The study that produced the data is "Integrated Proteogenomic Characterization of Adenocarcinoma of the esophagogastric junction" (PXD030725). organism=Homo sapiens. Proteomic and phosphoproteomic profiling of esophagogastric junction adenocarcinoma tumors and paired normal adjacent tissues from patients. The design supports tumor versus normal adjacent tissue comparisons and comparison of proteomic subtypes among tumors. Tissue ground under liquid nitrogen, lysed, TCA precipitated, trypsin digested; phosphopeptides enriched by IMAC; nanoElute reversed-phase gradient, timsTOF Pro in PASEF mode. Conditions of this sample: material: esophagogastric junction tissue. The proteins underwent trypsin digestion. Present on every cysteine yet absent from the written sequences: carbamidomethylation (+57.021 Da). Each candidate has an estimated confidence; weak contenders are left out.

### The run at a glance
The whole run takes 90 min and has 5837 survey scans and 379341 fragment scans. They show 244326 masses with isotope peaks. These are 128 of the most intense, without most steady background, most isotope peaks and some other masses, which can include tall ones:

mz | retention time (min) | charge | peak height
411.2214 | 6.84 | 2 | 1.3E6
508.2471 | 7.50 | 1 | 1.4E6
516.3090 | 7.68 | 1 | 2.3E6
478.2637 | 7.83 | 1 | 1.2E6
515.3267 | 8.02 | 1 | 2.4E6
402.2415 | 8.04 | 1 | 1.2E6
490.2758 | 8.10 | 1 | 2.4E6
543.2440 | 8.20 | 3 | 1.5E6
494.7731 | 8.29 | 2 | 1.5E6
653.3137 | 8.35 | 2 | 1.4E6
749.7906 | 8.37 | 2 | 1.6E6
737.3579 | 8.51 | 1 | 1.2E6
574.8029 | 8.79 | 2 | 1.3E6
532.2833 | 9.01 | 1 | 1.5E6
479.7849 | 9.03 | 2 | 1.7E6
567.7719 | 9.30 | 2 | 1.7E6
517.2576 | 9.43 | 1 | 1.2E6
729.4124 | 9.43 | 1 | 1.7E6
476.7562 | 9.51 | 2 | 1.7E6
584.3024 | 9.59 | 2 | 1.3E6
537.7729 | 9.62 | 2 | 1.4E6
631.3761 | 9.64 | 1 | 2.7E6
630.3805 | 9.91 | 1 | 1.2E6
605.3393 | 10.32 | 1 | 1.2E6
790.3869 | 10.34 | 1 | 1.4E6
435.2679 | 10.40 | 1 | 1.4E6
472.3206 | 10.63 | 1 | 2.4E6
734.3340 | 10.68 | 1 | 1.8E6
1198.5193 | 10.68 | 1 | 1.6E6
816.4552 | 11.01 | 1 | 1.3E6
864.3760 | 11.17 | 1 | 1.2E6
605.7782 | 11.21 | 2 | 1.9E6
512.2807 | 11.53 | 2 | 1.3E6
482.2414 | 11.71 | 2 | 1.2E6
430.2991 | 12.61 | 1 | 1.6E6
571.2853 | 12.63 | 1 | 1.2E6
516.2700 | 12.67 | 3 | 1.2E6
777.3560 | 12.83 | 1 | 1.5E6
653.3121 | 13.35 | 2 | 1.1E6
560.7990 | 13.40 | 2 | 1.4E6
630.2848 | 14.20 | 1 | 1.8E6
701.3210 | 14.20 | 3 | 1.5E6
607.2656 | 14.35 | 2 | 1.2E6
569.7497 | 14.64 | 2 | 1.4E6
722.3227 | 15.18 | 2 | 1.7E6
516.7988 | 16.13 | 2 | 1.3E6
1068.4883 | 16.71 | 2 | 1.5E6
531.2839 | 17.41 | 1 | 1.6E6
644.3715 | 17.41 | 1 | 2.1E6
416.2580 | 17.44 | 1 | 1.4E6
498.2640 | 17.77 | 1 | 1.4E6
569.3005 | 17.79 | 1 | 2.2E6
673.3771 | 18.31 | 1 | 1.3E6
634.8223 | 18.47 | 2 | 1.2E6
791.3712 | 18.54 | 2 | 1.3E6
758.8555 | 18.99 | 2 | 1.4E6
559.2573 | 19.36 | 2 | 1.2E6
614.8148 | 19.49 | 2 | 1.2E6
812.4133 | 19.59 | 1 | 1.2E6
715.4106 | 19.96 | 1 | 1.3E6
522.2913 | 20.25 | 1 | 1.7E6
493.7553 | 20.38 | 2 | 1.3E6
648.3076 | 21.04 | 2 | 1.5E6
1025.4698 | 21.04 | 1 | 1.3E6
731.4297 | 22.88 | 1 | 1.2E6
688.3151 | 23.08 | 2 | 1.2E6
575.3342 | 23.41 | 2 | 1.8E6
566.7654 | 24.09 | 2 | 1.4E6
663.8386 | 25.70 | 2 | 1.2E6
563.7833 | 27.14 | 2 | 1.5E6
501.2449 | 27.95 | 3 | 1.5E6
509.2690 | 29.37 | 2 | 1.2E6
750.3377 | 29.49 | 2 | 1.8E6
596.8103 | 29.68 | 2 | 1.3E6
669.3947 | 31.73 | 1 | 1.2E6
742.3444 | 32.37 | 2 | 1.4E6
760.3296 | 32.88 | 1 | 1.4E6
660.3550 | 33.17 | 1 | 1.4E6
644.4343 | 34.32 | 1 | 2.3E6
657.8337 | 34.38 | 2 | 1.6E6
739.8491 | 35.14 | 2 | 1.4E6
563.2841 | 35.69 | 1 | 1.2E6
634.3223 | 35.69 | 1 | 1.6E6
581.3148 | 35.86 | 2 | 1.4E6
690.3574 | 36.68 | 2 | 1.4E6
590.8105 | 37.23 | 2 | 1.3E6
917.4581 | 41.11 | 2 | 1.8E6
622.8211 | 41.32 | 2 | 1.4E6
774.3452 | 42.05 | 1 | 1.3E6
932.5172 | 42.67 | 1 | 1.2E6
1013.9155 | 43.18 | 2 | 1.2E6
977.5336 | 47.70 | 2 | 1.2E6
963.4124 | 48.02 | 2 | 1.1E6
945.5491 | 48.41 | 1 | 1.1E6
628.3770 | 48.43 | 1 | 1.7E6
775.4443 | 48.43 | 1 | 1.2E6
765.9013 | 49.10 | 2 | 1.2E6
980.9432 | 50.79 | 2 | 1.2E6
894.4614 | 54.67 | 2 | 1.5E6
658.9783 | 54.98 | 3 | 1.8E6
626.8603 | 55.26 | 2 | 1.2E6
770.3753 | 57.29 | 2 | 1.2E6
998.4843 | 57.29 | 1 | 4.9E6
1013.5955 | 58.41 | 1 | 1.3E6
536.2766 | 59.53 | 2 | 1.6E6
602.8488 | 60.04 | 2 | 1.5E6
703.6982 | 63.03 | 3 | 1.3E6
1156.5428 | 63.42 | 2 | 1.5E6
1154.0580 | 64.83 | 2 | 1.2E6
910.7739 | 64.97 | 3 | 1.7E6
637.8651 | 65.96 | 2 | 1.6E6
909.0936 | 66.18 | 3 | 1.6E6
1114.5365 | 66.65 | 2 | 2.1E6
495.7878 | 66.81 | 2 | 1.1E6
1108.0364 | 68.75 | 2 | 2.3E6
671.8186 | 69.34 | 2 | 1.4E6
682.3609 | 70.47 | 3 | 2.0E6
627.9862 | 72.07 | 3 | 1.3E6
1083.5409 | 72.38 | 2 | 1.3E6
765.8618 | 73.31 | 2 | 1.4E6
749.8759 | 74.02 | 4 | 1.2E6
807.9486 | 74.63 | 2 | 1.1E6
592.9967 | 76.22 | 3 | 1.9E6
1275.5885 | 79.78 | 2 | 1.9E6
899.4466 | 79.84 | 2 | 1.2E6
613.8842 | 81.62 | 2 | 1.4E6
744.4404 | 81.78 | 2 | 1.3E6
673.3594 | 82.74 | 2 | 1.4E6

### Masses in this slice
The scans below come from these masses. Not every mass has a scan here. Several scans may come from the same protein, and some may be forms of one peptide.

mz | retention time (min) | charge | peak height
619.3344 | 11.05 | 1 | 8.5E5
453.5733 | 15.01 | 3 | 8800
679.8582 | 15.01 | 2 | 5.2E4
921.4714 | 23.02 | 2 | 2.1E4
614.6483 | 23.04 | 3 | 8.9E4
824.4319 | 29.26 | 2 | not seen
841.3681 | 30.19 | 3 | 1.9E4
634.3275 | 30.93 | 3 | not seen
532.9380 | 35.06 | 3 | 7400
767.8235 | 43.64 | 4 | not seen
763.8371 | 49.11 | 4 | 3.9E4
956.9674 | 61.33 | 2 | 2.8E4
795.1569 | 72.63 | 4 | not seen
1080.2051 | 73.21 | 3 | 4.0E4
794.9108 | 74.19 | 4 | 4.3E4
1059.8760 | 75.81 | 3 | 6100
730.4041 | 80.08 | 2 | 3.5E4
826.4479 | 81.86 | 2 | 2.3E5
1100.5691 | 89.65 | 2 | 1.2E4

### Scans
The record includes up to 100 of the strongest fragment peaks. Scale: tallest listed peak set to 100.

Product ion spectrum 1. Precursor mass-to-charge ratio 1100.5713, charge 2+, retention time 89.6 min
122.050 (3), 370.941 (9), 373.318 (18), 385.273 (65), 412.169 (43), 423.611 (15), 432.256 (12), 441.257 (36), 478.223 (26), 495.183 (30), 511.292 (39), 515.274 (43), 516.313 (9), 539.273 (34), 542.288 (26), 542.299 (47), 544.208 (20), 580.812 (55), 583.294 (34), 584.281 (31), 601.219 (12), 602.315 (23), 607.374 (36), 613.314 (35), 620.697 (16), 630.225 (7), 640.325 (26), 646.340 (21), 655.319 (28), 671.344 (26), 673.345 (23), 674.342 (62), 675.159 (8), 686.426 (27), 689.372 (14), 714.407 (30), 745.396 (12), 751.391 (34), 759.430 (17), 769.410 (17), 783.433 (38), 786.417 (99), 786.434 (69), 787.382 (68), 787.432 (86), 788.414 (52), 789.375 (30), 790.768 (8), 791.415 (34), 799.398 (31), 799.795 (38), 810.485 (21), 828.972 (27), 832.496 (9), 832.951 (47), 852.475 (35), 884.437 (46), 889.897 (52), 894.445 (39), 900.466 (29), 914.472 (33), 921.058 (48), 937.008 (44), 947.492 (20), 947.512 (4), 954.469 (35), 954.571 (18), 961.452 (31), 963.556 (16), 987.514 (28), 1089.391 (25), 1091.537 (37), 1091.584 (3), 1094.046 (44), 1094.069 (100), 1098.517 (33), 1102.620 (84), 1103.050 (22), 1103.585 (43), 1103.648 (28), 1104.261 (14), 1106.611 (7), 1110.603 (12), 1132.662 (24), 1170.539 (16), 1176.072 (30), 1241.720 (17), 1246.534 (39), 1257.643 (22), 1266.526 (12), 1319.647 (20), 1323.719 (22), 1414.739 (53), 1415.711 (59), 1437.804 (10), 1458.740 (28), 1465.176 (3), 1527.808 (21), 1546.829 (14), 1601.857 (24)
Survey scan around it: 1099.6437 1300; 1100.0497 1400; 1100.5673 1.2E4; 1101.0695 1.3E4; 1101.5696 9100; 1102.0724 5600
Peptide call: unidentified

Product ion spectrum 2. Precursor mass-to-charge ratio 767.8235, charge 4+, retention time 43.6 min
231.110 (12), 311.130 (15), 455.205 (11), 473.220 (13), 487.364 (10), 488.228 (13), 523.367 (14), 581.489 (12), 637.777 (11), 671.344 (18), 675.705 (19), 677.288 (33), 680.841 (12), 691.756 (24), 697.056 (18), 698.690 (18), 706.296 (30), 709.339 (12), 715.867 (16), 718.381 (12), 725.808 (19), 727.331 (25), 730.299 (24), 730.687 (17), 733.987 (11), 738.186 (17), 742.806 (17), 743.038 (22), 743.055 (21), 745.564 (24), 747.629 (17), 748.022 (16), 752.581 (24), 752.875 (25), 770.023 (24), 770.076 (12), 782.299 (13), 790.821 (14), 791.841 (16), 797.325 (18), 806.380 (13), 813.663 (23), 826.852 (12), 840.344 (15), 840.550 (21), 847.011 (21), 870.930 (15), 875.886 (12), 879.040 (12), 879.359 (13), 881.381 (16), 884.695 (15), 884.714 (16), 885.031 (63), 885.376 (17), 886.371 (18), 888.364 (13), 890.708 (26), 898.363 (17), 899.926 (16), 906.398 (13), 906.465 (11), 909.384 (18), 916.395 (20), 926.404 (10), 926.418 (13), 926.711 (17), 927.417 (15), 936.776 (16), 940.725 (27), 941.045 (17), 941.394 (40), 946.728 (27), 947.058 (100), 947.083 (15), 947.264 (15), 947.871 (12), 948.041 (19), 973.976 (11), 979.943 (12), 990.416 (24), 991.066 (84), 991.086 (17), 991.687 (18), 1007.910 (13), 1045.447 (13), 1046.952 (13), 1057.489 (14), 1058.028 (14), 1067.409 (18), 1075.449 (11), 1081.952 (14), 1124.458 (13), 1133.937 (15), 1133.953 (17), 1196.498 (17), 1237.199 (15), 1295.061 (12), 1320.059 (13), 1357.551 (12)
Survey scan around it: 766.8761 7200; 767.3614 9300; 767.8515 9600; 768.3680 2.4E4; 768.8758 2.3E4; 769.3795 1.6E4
Peptide call: VMWNTAVHSEFM[+15.9949]HDHADYGFPSCEGK
Probability: 50%
Runners-up: VM[+15.9949]WNTAVHSEFMHDHADYGFPSCEGK (10%)
Too few site-determining ions to place the modification firmly.
Protein: Glutathione reductase, mitochondrial (GSR, P00390), if the peptide is right
Matched peaks (top candidate): y6 = 677.288, y8 = 881.381, y19²⁺ = 1133.953, y23³⁺ = 884.695, y24³⁺ = 946.728, y25³⁺ = 990.416, y25⁴⁺ = 743.055, b20²⁺ = 1196.498

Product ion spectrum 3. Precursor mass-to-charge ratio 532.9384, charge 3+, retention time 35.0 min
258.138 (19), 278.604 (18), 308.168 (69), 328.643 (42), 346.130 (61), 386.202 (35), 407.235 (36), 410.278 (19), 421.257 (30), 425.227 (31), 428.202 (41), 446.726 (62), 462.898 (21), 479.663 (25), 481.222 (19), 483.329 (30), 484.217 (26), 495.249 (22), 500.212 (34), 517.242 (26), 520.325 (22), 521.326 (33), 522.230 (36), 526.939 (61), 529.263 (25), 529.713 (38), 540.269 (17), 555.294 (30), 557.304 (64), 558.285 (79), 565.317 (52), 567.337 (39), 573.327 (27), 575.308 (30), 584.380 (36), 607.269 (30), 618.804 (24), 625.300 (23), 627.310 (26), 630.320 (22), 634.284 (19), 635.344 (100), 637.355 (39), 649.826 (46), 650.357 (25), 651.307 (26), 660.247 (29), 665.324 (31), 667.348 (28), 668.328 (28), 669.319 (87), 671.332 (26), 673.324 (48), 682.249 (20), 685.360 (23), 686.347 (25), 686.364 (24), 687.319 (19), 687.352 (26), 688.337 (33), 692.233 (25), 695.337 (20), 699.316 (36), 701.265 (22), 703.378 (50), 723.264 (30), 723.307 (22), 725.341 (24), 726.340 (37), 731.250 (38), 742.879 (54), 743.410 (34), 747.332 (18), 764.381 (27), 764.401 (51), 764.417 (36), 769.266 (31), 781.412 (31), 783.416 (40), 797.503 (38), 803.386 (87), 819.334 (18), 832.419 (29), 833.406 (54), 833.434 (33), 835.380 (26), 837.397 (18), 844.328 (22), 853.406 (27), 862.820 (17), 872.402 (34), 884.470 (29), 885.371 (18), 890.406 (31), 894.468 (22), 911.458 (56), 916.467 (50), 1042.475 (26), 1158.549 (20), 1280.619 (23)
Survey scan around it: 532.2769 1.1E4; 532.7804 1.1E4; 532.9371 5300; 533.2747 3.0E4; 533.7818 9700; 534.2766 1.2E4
Peptide call: GHIIVDEFQ[-17.0265]NTNVK
Probability: 30%
Runners-up: GHIIVDEFQN[-17.0265]TNVK (20%); GHIIVDEFQNTN[-17.0265]VK (20%)
Too few site-determining ions to place the modification firmly.
Protein: Glutathione reductase, mitochondrial (GSR, P00390), if the peptide is right
Matched peaks (top candidate): y5 = 575.308, y6 = 686.347, y7 = 833.406, b3 = 308.168, b4 = 421.257, b5 = 520.325, b6 = 635.344, b7 = 764.401, b8 = 911.458, y5-H2O = 557.304, y5-NH3 = 558.285, y6-H2O = 668.328, y6-NH3 = 669.319, y10-H2O = 1158.549, p-H2O³⁺ = 526.939

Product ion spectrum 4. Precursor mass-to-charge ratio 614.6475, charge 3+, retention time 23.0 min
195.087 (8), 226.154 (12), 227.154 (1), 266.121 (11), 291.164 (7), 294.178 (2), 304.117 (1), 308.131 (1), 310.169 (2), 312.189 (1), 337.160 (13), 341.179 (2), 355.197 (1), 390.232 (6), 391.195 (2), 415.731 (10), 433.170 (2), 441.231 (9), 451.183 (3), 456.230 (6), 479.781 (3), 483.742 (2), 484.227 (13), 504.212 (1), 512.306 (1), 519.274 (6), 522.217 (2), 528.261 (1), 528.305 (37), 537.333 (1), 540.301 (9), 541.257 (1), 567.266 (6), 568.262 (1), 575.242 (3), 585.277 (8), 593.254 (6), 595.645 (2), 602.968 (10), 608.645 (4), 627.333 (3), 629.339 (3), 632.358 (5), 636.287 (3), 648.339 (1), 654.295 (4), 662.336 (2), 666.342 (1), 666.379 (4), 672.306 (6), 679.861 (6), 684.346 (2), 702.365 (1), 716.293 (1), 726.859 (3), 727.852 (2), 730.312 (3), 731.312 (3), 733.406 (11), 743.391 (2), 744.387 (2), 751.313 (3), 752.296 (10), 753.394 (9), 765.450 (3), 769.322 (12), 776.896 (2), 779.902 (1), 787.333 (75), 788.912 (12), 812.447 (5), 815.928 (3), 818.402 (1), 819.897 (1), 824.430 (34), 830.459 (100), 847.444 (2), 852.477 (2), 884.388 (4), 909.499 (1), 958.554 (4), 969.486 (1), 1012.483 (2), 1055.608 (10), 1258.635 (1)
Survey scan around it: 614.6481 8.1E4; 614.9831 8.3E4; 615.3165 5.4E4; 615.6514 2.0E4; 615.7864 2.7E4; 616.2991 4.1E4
Peptide call: GHAAFTSDPKPTIEVSGK
Probability: 99%
Runners-up: none found
Protein: Glutathione reductase, mitochondrial (GSR, P00390)
Matched peaks: y3 = 291.164, y4 = 390.232, y5 = 519.274, y6 = 632.358, y7 = 733.406, y8 = 830.459, y8²⁺ = 415.731, y9 = 958.554, y9²⁺ = 479.781, y10 = 1055.608, y10²⁺ = 528.305, y12²⁺ = 629.339, y13²⁺ = 679.861, y14²⁺ = 753.394, y15²⁺ = 788.912, y16²⁺ = 824.430, y17³⁺ = 595.645, b2 = 195.087, b3 = 266.121, b4 = 337.160, b5 = 484.227, b6 = 585.277, b7 = 672.306, b8 = 787.333, b9 = 884.388, b10 = 1012.483, b13²⁺ = 662.336, b14²⁺ = 726.859, b16²⁺ = 819.897, y8-H2O = 812.447, y14-H2O²⁺ = 744.387, y15-H2O²⁺ = 779.902, b6-H2O = 567.266, b7-H2O = 654.295, b8-H2O = 769.322, a5 = 456.230, p-H2O³⁺ = 608.645, internal PK = 226.154, internal PTI-H2O = 294.178, internal PTI = 312.189, internal DPK = 341.179, internal AAFT = 391.195, internal PTIE = 441.231, internal FTSD = 451.183, internal PTIEV = 540.301, internal PTIEVS = 627.333, internal PKPTIE = 666.379

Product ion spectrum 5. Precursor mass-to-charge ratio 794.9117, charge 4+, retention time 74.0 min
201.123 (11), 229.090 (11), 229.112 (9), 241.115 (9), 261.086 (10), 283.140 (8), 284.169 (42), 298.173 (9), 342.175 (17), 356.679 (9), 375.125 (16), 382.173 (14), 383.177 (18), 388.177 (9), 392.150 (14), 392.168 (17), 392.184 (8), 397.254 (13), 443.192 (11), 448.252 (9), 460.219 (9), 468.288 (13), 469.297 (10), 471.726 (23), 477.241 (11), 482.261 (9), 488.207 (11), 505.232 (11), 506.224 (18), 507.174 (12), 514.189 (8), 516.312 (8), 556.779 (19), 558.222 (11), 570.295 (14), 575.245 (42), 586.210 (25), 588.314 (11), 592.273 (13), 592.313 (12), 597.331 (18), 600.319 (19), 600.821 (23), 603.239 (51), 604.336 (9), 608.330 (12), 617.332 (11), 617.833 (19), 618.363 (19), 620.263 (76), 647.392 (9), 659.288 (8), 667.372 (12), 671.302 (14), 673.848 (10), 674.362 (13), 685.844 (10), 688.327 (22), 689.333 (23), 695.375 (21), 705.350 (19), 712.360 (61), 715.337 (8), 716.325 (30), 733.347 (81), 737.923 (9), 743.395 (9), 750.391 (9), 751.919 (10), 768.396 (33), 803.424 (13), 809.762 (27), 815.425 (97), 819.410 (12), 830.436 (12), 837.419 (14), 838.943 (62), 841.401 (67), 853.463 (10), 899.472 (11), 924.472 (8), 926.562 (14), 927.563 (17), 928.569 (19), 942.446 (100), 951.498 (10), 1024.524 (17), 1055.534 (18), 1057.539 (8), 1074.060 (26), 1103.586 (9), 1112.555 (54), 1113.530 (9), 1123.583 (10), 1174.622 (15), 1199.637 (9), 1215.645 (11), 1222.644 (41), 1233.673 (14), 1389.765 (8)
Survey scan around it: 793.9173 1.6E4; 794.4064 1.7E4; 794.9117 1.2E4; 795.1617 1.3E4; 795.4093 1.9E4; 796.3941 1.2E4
Peptide call: LDYNNIPTVVFSHPPIGTVGLTEDEAIHK
Probability: 99%
Runners-up: none found
Protein: Glutathione reductase, mitochondrial (GSR, P00390)
Matched peaks: y2 = 284.169, y3 = 397.254, y4 = 468.288, y5 = 597.331, y6 = 712.360, y6²⁺ = 356.679, y7 = 841.401, y8 = 942.446, y8²⁺ = 471.726, y9 = 1055.534, y10 = 1112.555, y10²⁺ = 556.779, y16²⁺ = 838.943, y19²⁺ = 1024.524, y20²⁺ = 1074.060, y21²⁺ = 1123.583, y23²⁺ = 1222.644, y23³⁺ = 815.425, b2 = 229.112, b3 = 392.184, b4 = 506.224, b5 = 620.263, b6 = 733.347, y16-NH3²⁺ = 830.436, b4-H2O = 488.207, b5-NH3 = 603.239, b6-H2O = 715.337, b6-NH3 = 716.325, b17-NH3²⁺ = 924.472, a2 = 201.123, a5 = 592.273, a6 = 705.350, internal NN = 229.090, internal PTV = 298.173, internal NNI = 342.175

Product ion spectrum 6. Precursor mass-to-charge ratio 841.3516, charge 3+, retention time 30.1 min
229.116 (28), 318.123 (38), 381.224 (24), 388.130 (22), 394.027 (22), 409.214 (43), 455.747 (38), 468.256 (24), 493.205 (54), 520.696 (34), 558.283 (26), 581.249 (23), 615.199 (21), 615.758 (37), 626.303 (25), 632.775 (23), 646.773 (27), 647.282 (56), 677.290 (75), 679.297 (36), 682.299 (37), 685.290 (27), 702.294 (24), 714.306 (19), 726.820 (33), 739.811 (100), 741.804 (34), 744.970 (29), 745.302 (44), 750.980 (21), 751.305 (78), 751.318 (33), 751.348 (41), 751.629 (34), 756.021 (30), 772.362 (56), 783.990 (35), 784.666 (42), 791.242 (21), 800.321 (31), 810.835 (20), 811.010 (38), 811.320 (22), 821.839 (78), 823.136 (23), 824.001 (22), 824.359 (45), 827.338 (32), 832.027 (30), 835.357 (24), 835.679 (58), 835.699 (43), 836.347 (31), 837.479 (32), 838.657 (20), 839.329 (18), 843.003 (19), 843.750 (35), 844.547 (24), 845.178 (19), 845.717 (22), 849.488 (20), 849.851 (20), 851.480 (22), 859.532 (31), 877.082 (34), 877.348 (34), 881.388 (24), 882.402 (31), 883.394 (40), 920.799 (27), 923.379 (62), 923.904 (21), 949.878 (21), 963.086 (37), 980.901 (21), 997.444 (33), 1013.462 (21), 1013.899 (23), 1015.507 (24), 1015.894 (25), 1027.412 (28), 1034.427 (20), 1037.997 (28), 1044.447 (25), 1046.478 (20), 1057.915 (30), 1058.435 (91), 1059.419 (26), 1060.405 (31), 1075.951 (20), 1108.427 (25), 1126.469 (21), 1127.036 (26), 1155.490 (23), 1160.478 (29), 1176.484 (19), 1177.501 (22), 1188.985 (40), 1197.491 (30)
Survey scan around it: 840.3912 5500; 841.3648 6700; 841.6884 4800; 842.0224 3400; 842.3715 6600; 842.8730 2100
Peptide call: TAVHSEFMHDHADYGFPSCEGK
Probability: 99%
Runners-up: none found
Protein: Glutathione reductase, mitochondrial (GSR, P00390)
Matched peaks: y4 = 493.205, y6 = 677.290, y7 = 824.359, y8 = 881.388, y9 = 1044.447, y11²⁺ = 615.758, y13²⁺ = 741.804, y17²⁺ = 1013.899, y20³⁺ = 783.990, b4 = 409.214, b7 = 772.362, b10 = 1155.490, b11²⁺ = 646.773, b12²⁺ = 682.299, b13²⁺ = 739.811, b15²⁺ = 849.851, b16²⁺ = 923.379, y9-NH3 = 1027.412, a4 = 381.224, p-H2O³⁺ = 835.357, p-NH3³⁺ = 835.679, p-H2O³⁺ 13C = 835.699

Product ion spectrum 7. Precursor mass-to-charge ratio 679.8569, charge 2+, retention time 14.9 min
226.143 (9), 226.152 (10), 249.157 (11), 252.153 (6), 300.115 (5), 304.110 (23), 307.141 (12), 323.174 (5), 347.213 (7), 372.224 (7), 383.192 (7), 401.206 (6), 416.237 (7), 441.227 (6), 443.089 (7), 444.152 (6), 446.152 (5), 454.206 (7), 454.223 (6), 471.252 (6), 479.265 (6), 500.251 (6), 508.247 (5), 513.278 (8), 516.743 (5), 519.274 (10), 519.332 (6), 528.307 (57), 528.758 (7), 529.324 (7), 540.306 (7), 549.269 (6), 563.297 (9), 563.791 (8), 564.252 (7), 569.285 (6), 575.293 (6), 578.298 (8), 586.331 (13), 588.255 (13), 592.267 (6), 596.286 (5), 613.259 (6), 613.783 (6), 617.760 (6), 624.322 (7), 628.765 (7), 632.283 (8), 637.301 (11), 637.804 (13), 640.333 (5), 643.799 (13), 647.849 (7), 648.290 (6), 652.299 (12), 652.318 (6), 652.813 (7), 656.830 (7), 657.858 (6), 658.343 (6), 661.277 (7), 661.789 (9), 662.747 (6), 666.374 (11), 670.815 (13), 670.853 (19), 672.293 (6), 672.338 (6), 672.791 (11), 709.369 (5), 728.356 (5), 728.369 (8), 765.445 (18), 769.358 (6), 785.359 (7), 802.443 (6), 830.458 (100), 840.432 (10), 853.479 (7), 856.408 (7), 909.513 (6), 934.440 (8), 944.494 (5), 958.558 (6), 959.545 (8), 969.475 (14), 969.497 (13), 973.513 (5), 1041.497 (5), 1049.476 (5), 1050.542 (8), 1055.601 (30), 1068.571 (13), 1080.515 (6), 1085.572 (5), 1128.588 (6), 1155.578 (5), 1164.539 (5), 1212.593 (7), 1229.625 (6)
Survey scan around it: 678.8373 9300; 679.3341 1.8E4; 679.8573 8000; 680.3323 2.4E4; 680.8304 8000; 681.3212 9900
Relative to scan 4, the neutral mass is about 483.22 Da lighter. The peaks in common include that scan's y5, y8, y9, y10 and y10²⁺. Moved by the same mass, divided by the ion's charge: that scan's b8 to 304.110 (b3 here), b16²⁺ to 578.298 (b11²⁺ here).
Peptide call: TSDPKPTIEVSGK
Probability: 99%
Runners-up: none found
Protein: Glutathione reductase, mitochondrial (GSR, P00390)
Matched peaks: y5 = 519.274, y8 = 830.458, y9 = 958.558, y10 = 1055.601, y10²⁺ = 528.307, b3 = 304.110, b8 = 840.432, b9 = 969.497, b10 = 1068.571, b11 = 1155.578, b11²⁺ = 578.298, b12 = 1212.593, y4-H2O = 372.224, b10-H2O = 1050.542, b11-H2O²⁺ = 569.285, p-H2O²⁺ = 670.853, internal SDP = 300.115, internal PKPTIE = 666.374

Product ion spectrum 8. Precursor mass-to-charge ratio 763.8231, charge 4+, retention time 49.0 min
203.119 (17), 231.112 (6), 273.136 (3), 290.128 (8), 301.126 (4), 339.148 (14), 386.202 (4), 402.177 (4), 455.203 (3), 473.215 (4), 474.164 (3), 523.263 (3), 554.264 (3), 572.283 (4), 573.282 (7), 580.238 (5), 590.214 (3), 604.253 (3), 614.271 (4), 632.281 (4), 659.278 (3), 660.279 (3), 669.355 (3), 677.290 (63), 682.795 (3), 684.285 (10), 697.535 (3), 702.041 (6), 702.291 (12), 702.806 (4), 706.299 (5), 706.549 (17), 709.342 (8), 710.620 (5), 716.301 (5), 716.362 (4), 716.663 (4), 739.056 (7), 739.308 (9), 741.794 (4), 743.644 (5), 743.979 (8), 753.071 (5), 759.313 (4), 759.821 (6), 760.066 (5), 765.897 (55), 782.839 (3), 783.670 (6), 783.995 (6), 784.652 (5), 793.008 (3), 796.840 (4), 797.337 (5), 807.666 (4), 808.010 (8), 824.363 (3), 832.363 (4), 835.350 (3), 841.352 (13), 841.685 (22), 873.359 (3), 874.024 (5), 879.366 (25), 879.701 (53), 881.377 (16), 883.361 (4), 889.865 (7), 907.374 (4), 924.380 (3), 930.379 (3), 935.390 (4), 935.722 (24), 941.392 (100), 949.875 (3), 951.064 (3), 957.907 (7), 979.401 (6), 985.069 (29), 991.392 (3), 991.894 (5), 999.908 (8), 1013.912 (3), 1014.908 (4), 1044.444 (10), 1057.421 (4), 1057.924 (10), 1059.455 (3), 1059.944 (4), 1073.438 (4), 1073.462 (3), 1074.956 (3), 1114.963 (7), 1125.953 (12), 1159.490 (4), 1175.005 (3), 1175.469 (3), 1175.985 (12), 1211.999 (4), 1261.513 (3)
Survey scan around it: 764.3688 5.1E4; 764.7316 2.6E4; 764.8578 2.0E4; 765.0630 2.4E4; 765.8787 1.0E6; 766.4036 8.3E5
Relative to scan 6, the neutral mass is about 530.23 Da heavier. Shared peaks include scan 6's y6, y7, y8, y9, y13²⁺, y17²⁺ and y20³⁺. Moved by the same mass, divided by the ion's charge: scan 6's b15²⁺ to 1114.963 (b19²⁺ here).
Peptide call: VMWNTAVHSEFMHDHADYGFPSCEGK
Probability: 99%
Runners-up: none found
Protein: Glutathione reductase, mitochondrial (GSR, P00390)
Matched peaks: y5 = 580.238, y6 = 677.290, y6²⁺ = 339.148, y7 = 824.363, y8 = 881.377, y9 = 1044.444, y12²⁺ = 684.285, y13²⁺ = 741.794, y17²⁺ = 1013.912, y18²⁺ = 1057.421, y19²⁺ = 1125.953, y20²⁺ = 1175.469, y20³⁺ = 783.995, y21³⁺ = 807.666, y22²⁺ = 1261.513, y22³⁺ = 841.352, y23³⁺ = 879.366, y24³⁺ = 941.392, y24⁴⁺ = 706.299, y25³⁺ = 985.069, y25⁴⁺ = 739.056, b2 = 231.112, b5 = 632.281, b19²⁺ = 1114.963, b19³⁺ = 743.644, b23³⁺ = 907.374, y6-H2O = 659.278, b5-H2O = 614.271, a2 = 203.119, p-H2O⁴⁺ = 759.313, internal WN-CO = 273.136, internal WN = 301.126, internal NTAV = 386.202, internal WNT = 402.177, internal WNTA = 473.215, internal PSCE = 474.164, y25⁴⁺ 13C = 739.308, b19³⁺ 13C = 743.979, y22³⁺ 13C = 841.685, y23³⁺ 13C = 879.701, y18²⁺ 13C = 1057.924

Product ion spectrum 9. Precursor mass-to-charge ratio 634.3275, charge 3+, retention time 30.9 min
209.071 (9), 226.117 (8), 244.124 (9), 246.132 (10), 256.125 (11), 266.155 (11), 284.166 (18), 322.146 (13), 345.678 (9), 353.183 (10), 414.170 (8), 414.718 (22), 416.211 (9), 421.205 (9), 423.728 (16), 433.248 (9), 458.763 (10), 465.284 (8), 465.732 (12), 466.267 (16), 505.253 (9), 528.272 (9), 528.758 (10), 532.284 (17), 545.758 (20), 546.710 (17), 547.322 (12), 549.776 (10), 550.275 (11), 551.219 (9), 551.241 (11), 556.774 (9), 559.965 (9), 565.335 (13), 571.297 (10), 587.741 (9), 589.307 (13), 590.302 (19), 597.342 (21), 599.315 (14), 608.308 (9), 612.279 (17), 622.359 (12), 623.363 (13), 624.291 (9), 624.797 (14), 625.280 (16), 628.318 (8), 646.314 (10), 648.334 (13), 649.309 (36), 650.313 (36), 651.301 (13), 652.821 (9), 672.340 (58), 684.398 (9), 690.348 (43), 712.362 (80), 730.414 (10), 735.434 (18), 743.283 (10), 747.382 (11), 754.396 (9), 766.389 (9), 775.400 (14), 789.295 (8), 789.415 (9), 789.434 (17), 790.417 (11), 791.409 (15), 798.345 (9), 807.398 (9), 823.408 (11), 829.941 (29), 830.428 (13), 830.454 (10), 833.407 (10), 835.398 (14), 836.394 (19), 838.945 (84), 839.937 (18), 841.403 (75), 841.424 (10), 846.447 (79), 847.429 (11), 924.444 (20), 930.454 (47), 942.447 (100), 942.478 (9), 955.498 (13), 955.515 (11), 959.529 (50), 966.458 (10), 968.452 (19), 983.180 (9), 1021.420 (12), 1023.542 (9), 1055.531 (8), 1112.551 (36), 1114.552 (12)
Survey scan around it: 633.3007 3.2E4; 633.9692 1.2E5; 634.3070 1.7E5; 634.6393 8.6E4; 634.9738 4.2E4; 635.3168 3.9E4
Relative to scan 5, the neutral mass is about 1275.66 Da lighter. Recurring here: that scan's y5, y6, y7, y8, y9, y10, y10²⁺ and y16²⁺.
Peptide call: SHPPIGTVGLTEDEAIHK
Probability: 99%
Runners-up: none found
Protein: Glutathione reductase, mitochondrial (GSR, P00390)
Matched peaks: y2 = 284.166, y5 = 597.342, y6 = 712.362, y7 = 841.403, y7²⁺ = 421.205, y8 = 942.447, y9 = 1055.531, y9²⁺ = 528.272, y10 = 1112.551, y10²⁺ = 556.774, y15²⁺ = 790.417, y16²⁺ = 838.945, b3 = 322.146, b5 = 532.284, b6 = 589.307, b7 = 690.348, b7²⁺ = 345.678, b8 = 789.434, b9 = 846.447, b9²⁺ = 423.728, b10 = 959.529, b13²⁺ = 652.821, y7-H2O = 823.408, y8-H2O = 924.444, y12-NH3²⁺ = 648.334, y16-H2O²⁺ = 829.941, y16-NH3²⁺ = 830.428, b6-H2O = 571.297, b7-H2O = 672.340, b9-H2O²⁺ = 414.718, p-H2O³⁺ = 628.318, internal PPIGT = 466.267, internal PPIGTV = 565.335

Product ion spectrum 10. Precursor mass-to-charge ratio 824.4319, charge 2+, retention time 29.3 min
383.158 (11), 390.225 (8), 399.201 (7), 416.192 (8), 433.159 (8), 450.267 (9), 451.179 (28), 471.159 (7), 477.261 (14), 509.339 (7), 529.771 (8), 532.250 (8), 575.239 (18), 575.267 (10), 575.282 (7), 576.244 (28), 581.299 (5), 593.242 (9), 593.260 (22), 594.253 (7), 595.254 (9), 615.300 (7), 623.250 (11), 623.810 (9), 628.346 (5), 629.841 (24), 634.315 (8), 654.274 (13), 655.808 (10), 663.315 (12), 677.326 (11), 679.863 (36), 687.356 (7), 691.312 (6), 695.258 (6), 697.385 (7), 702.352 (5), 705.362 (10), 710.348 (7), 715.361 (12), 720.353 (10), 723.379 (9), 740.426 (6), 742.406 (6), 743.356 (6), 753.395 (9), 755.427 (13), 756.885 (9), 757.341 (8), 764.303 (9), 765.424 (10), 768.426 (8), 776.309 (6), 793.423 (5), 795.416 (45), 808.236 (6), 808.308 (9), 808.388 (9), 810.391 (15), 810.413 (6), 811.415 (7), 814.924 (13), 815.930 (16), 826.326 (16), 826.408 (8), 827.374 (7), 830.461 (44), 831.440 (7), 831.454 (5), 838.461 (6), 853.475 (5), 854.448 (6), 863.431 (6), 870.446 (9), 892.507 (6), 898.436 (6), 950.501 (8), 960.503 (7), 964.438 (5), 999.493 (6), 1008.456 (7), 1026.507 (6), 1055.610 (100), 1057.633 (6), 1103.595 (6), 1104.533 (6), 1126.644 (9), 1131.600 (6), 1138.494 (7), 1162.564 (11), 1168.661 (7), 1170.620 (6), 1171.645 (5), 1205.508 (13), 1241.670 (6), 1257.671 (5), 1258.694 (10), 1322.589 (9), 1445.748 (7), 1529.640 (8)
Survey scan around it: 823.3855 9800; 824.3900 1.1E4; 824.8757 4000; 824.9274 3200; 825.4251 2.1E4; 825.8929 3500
Compared with scan 4, the neutral mass is about 194.07 Da lighter. Recurring here: that scan's y8, y10, y13²⁺ and y14²⁺. Moved by the same mass: that scan's b8 to 593.260 (b6 here).
Peptide call: AAFTSDPKPTIEVSGK
Probability: 90%
Runners-up: none found
Protein: Glutathione reductase, mitochondrial (GSR, P00390)
Matched peaks: y8 = 830.461, y10 = 1055.610, y12 = 1257.671, y13²⁺ = 679.863, y14²⁺ = 753.395, b6 = 593.260, b9-NH3 = 898.436, internal FTSD = 451.179

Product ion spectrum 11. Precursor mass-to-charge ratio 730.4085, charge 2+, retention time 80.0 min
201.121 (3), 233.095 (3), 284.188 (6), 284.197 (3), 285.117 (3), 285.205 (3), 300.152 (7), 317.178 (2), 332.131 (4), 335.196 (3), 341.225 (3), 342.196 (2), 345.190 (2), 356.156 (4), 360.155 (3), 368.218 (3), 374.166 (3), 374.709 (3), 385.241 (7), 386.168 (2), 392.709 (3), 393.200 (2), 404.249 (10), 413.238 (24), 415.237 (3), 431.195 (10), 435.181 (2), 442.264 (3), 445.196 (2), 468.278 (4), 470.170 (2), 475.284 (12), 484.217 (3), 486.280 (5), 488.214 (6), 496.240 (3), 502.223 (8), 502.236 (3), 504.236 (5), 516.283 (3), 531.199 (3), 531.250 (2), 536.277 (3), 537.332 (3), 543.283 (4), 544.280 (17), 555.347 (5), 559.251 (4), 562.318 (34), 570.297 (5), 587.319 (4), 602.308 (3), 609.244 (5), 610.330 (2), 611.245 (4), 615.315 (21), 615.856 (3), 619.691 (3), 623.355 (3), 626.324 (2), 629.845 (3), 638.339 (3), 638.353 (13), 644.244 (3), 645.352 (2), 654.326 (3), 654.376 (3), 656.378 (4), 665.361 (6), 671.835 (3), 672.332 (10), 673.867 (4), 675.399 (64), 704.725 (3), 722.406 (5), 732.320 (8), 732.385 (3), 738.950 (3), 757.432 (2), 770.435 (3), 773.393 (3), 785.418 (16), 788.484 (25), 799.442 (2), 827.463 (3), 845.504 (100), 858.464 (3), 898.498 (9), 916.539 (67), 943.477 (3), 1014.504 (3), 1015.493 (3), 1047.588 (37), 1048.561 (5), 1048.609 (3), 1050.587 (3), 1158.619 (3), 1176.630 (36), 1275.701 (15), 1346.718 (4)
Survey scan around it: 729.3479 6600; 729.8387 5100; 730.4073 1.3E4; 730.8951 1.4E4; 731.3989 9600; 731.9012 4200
Peptide call: IAVEMAGILSALGSK
Probability: 99%
Runners-up: none found
Protein: Glutathione reductase, mitochondrial (GSR, P00390)
Matched peaks: y4 = 404.249, y5 = 475.284, y6 = 562.318, y7 = 675.399, y8 = 788.484, y9 = 845.504, y10 = 916.539, y11 = 1047.588, y12 = 1176.630, y13 = 1275.701, y13²⁺ = 638.353, y14 = 1346.718, y14²⁺ = 673.867, b3 = 284.197, b4 = 413.238, b5 = 544.280, b6 = 615.315, b7 = 672.332, b8 = 785.418, b9 = 898.498, y12-H2O = 1158.619, y13-NH3²⁺ = 629.845, y14-NH3²⁺ = 665.361, b7-H2O = 654.326, a4 = 385.241, a5 = 516.283, a6 = 587.319, internal LS = 201.121, internal AVE = 300.152, internal VEM = 360.155, internal AVEM = 431.195

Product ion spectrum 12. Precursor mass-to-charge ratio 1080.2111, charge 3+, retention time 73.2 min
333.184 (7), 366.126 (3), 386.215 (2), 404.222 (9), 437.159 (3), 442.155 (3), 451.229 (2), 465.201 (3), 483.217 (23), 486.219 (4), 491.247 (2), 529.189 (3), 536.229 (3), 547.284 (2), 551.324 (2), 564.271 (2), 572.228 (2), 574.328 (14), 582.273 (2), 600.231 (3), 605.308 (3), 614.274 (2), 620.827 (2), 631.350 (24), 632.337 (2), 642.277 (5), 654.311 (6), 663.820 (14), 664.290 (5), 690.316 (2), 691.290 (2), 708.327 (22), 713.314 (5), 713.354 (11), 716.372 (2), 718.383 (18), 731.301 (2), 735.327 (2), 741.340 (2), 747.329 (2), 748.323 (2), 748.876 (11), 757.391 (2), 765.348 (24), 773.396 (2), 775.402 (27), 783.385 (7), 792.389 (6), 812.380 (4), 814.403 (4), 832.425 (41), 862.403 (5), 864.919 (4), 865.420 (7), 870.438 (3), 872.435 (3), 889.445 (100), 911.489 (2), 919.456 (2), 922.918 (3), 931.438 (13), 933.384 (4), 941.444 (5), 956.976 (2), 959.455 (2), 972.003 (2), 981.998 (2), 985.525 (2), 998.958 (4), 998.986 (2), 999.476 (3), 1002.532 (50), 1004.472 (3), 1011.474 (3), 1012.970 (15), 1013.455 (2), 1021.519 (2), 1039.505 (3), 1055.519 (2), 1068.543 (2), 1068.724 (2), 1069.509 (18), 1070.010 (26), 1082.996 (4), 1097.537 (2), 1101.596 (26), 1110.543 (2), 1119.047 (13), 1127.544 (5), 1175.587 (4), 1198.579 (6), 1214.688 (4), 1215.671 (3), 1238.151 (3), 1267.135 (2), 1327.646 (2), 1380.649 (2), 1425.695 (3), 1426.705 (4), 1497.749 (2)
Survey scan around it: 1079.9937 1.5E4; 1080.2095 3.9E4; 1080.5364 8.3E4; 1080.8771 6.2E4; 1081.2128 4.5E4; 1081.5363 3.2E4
Peptide call: QEPQPQGPPPAAGAVASYDYLVIGGGSGGLASAR
Probability: 99%
Runners-up: none found
Protein: Glutathione reductase, mitochondrial (GSR, P00390)
Matched peaks: y3 = 333.184, y4 = 404.222, y6 = 574.328, y7 = 631.350, y8 = 718.383, y9 = 775.402, y10 = 832.425, y11 = 889.445, y12 = 1002.532, y13 = 1101.596, y14 = 1214.688, b4 = 483.217, b6 = 708.327, b7 = 765.348, b8 = 862.403, b9 = 959.455, b11 = 1127.544, b12 = 1198.579, b15 = 1425.695, y4-H2O = 386.215, y9-H2O = 757.391, b6-H2O = 690.316, b7-NH3 = 748.323, b9-H2O = 941.444, internal SYD = 366.126, internal PQPQ = 451.229, internal DYLV = 491.247, internal SYDY = 529.189, b15 13C = 1426.705

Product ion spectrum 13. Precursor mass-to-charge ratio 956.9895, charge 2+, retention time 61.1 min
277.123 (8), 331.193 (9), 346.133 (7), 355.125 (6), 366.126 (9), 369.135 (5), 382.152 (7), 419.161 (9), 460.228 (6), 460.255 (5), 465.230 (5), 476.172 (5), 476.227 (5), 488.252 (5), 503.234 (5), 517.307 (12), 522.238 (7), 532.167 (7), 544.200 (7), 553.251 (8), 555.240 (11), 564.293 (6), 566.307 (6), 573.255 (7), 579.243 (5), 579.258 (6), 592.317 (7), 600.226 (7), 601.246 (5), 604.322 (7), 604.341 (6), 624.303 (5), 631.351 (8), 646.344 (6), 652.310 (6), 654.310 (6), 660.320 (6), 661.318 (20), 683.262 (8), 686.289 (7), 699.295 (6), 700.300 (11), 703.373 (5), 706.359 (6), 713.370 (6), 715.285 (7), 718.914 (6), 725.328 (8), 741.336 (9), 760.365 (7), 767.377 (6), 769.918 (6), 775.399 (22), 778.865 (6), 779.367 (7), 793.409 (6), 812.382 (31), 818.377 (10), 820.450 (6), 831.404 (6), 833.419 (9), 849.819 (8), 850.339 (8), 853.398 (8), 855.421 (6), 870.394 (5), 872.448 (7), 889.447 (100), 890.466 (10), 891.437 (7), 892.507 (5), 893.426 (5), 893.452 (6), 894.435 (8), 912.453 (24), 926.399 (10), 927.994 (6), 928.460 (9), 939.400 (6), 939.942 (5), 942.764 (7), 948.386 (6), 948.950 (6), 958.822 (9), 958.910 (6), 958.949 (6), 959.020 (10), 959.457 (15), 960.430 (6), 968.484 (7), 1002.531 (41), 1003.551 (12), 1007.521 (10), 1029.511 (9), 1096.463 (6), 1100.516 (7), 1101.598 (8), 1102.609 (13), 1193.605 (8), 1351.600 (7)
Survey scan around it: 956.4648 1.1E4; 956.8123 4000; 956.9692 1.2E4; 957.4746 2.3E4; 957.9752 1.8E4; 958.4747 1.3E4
Relative to scan 12, this peptide measures about 1325.65 Da lighter. The peaks in common include that scan's y7, y9, y11, y12 and y13.
Peptide call: VASYDYLVIGGGSGGLASAR
Probability: 90%
Runners-up: none found
Protein: Glutathione reductase, mitochondrial (GSR, P00390)
Matched peaks: y5 = 517.307, y7 = 631.351, y9 = 775.399, y11 = 889.447, y12 = 1002.531, y13 = 1101.598, b6 = 699.295, b7 = 812.382, internal SYD = 366.126, internal YDYL = 555.240

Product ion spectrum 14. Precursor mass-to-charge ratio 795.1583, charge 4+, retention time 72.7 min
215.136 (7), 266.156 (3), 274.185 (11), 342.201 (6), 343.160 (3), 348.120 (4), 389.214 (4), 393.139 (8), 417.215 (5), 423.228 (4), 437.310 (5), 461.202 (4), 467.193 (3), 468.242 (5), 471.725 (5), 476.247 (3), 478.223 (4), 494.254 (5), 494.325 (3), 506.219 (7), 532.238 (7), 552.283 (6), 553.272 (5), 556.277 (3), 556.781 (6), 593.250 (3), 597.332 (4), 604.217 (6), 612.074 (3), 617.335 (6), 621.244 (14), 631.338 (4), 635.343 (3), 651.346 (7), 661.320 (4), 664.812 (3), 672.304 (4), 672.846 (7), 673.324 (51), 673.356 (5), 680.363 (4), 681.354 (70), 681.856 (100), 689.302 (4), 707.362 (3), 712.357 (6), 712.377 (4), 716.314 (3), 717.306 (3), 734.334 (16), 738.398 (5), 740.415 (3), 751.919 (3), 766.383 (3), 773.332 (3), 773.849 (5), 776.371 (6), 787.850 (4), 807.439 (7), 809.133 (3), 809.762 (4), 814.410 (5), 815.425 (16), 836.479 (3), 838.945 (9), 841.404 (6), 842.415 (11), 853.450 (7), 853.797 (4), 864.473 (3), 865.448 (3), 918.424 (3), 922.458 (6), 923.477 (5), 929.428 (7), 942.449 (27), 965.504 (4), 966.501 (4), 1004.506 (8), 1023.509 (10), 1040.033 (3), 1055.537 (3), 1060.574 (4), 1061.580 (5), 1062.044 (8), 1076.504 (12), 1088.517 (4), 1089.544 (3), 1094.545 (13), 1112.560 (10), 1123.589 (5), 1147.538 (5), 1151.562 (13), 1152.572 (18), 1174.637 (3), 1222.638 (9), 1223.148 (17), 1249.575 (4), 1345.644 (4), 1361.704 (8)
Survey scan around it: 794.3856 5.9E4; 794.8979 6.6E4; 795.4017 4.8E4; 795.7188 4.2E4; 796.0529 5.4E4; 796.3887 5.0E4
Against scan 5, this peptide measures about 0.99 Da heavier. Shared peaks include that scan's y8²⁺, y9, y10, y10²⁺, y16²⁺, y21²⁺, y23²⁺ and y23³⁺. Moved by the same mass: that scan's b5 to 621.244, b6 to 734.334.
Peptide call: LDYNN[+0.9840]IPTVVFSHPPIGTVGLTEDEAIHK
Probability: 70%
Runners-up: LDYN[+0.9840]NIPTVVFSHPPIGTVGLTEDEAIHK (20%)
Too few site-determining ions to place the modification firmly.
Protein: Glutathione reductase, mitochondrial (GSR, P00390)
Matched peaks (top candidate): y5 = 597.332, y6 = 712.357, y7 = 841.404, y8 = 942.449, y8²⁺ = 471.725, y9 = 1055.537, y10 = 1112.560, y10²⁺ = 556.781, y16²⁺ = 838.945, y21²⁺ = 1123.589, y23²⁺ = 1222.638, y23³⁺ = 815.425, b4 = 506.219, b5 = 621.244, b6 = 734.334, b20²⁺ = 1062.044, y10-H2O = 1094.545, b5-NH3 = 604.217, b6-H2O = 716.314, b6-NH3 = 717.306, a5 = 593.250, internal NN[+0.9840]I = 343.160, internal DYN = 393.139, internal PTVVFS = 631.338, y23²⁺ 13C = 1223.148

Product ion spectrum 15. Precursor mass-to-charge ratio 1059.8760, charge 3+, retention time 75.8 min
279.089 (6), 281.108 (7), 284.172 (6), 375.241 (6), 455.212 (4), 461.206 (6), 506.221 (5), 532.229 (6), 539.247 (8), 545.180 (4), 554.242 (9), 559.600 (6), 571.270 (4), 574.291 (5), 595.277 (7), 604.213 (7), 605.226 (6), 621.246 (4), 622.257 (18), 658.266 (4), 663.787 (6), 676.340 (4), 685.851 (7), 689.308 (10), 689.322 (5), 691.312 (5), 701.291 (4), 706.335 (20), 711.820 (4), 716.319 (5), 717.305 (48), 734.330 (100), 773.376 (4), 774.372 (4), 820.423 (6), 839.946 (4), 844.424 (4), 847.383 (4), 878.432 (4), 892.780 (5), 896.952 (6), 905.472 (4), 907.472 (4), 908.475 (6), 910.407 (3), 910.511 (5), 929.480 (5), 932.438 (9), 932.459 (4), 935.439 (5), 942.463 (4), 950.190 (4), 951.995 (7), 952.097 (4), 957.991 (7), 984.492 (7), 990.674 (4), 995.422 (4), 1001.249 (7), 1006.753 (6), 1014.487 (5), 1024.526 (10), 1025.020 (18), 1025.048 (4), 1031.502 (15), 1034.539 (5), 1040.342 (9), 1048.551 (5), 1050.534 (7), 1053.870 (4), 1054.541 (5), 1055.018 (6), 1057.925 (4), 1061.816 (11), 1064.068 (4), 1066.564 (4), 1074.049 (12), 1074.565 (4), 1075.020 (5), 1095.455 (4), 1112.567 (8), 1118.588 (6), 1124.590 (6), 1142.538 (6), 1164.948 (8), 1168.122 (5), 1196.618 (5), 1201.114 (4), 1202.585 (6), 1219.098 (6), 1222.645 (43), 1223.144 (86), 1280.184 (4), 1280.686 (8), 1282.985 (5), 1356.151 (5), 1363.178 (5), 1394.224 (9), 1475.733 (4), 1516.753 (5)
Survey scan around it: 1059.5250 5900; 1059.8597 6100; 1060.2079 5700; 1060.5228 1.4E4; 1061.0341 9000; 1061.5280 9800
Compared with scan 5, this peptide measures about 0.99 Da heavier. Recurring here: that scan's b4, y2, y8, y10, y19²⁺, y20²⁺ and y23²⁺. Moved by the same mass: scan 5's b5 to 621.246, b6 to 734.330.
Peptide call: LDYNN[+0.9840]IPTVVFSHPPIGTVGLTEDEAIHK
Probability: 60%
Runners-up: LDYN[+0.9840]NIPTVVFSHPPIGTVGLTEDEAIHK (30%)
Too few site-determining ions to place the modification firmly.
Protein: Glutathione reductase, mitochondrial (GSR, P00390)
Matched peaks (top candidate): y2 = 284.172, y8 = 942.463, y10 = 1112.567, y17²⁺ = 907.472, y19²⁺ = 1024.526, y20²⁺ = 1074.049, y23²⁺ = 1222.645, y26³⁺ = 929.480, b4 = 506.221, b5 = 621.246, b6 = 734.330, b8 = 932.438, b9 = 1031.502, b21²⁺ = 1118.588, y13-H2O²⁺ = 676.340, b5-NH3 = 604.213, b6-H2O = 716.319, b6-NH3 = 717.305, b9-NH3 = 1014.487, b19-NH3²⁺ = 1025.020, p-H2O³⁺ = 1053.870, y23²⁺ 13C = 1223.144

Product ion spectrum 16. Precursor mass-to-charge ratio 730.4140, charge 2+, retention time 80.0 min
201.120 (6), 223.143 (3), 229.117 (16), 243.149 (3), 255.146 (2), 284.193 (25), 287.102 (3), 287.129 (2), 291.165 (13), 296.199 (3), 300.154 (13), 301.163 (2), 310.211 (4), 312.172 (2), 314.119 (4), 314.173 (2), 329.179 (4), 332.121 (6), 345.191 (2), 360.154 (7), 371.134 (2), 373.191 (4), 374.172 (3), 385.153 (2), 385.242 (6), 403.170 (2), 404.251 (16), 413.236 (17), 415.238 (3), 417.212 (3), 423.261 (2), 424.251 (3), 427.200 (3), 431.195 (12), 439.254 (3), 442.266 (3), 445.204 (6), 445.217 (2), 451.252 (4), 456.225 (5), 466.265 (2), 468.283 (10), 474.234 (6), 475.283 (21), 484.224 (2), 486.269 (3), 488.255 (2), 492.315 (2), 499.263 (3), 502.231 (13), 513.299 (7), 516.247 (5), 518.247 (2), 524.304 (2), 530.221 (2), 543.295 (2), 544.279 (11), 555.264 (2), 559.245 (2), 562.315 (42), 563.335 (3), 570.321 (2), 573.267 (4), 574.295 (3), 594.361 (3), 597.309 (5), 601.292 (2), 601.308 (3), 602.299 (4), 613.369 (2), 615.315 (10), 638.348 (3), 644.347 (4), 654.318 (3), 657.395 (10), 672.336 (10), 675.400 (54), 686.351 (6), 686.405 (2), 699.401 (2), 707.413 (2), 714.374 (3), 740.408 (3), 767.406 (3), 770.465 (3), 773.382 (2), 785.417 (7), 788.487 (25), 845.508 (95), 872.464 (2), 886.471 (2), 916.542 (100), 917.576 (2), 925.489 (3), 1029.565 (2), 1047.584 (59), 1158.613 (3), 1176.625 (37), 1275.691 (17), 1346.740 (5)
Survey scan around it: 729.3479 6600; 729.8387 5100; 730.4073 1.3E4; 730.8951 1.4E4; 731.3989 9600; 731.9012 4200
Same precursor as scan 11 and at about the same time. The peaks in common include that scan's y8, y9, y10, y11, y12, y13, y13²⁺ and y14.
Peptide call: IAVEMAGILSALGSK
Probability: 99%
Runners-up: none found
Protein: Glutathione reductase, mitochondrial (GSR, P00390)
Matched peaks: y3 = 291.165, y4 = 404.251, y5 = 475.283, y6 = 562.315, y7 = 675.400, y8 = 788.487, y9 = 845.508, y9²⁺ = 423.261, y10 = 916.542, y11 = 1047.584, y11²⁺ = 524.304, y12 = 1176.625, y13 = 1275.691, y13²⁺ = 638.348, y14 = 1346.740, b3 = 284.193, b4 = 413.236, b5 = 544.279, b6 = 615.315, b7 = 672.336, b8 = 785.417, y7-H2O = 657.395, y8-H2O = 770.465, y11-H2O = 1029.565, y12-H2O = 1158.613, b6-H2O = 597.309, b7-H2O = 654.318, b8-H2O = 767.406, a4 = 385.242, internal VE = 229.117, internal AVE = 300.154, internal SALG = 329.179, internal VEM = 360.154, internal MAGI = 373.191, internal AVEM = 431.195

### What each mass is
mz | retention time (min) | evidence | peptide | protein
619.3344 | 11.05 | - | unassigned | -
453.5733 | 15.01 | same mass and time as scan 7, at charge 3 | TSDPKPTIEVSGK | GSR
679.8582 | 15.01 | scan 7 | TSDPKPTIEVSGK | GSR
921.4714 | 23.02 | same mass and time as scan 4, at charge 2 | GHAAFTSDPKPTIEVSGK | GSR
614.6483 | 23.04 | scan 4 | GHAAFTSDPKPTIEVSGK | GSR
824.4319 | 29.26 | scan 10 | AAFTSDPKPTIEVSGK | GSR
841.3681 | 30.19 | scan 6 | TAVHSEFMHDHADYGFPSCEGK | GSR
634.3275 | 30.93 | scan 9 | SHPPIGTVGLTEDEAIHK | GSR
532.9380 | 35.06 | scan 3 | GHIIVDEFQ[-17.0265]NTNVK (only a guess) | GSR, if the peptide is right
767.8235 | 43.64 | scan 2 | VMWNTAVHSEFM[+15.9949]HDHADYGFPSCEGK (uncertain) | GSR, if the peptide is right
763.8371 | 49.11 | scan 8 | VMWNTAVHSEFMHDHADYGFPSCEGK | GSR
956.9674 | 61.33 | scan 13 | VASYDYLVIGGGSGGLASAR | GSR
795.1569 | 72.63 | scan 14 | LDYNN[+0.9840]IPTVVFSHPPIGTVGLTEDEAIHK (site uncertain) | GSR
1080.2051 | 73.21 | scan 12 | QEPQPQGPPPAAGAVASYDYLVIGGGSGGLASAR | GSR
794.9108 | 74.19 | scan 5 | LDYNNIPTVVFSHPPIGTVGLTEDEAIHK | GSR
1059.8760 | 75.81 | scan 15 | LDYNN[+0.9840]IPTVVFSHPPIGTVGLTEDEAIHK (site uncertain) | GSR
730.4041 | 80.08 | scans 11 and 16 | IAVEMAGILSALGSK | GSR
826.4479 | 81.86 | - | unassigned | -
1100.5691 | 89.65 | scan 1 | unassigned | -

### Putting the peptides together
- Scans 4, 5, 6, 7, 8, 9, 10, 11, 12, 13, 14, 15 and 16: 10 peptides of Glutathione reductase, mitochondrial (GSR, P00390). These scans cover residues 48-81, 112-137, 172-189, 242-256 and 406-434 of its 522 residues. Scans 2 and 3 may belong here too.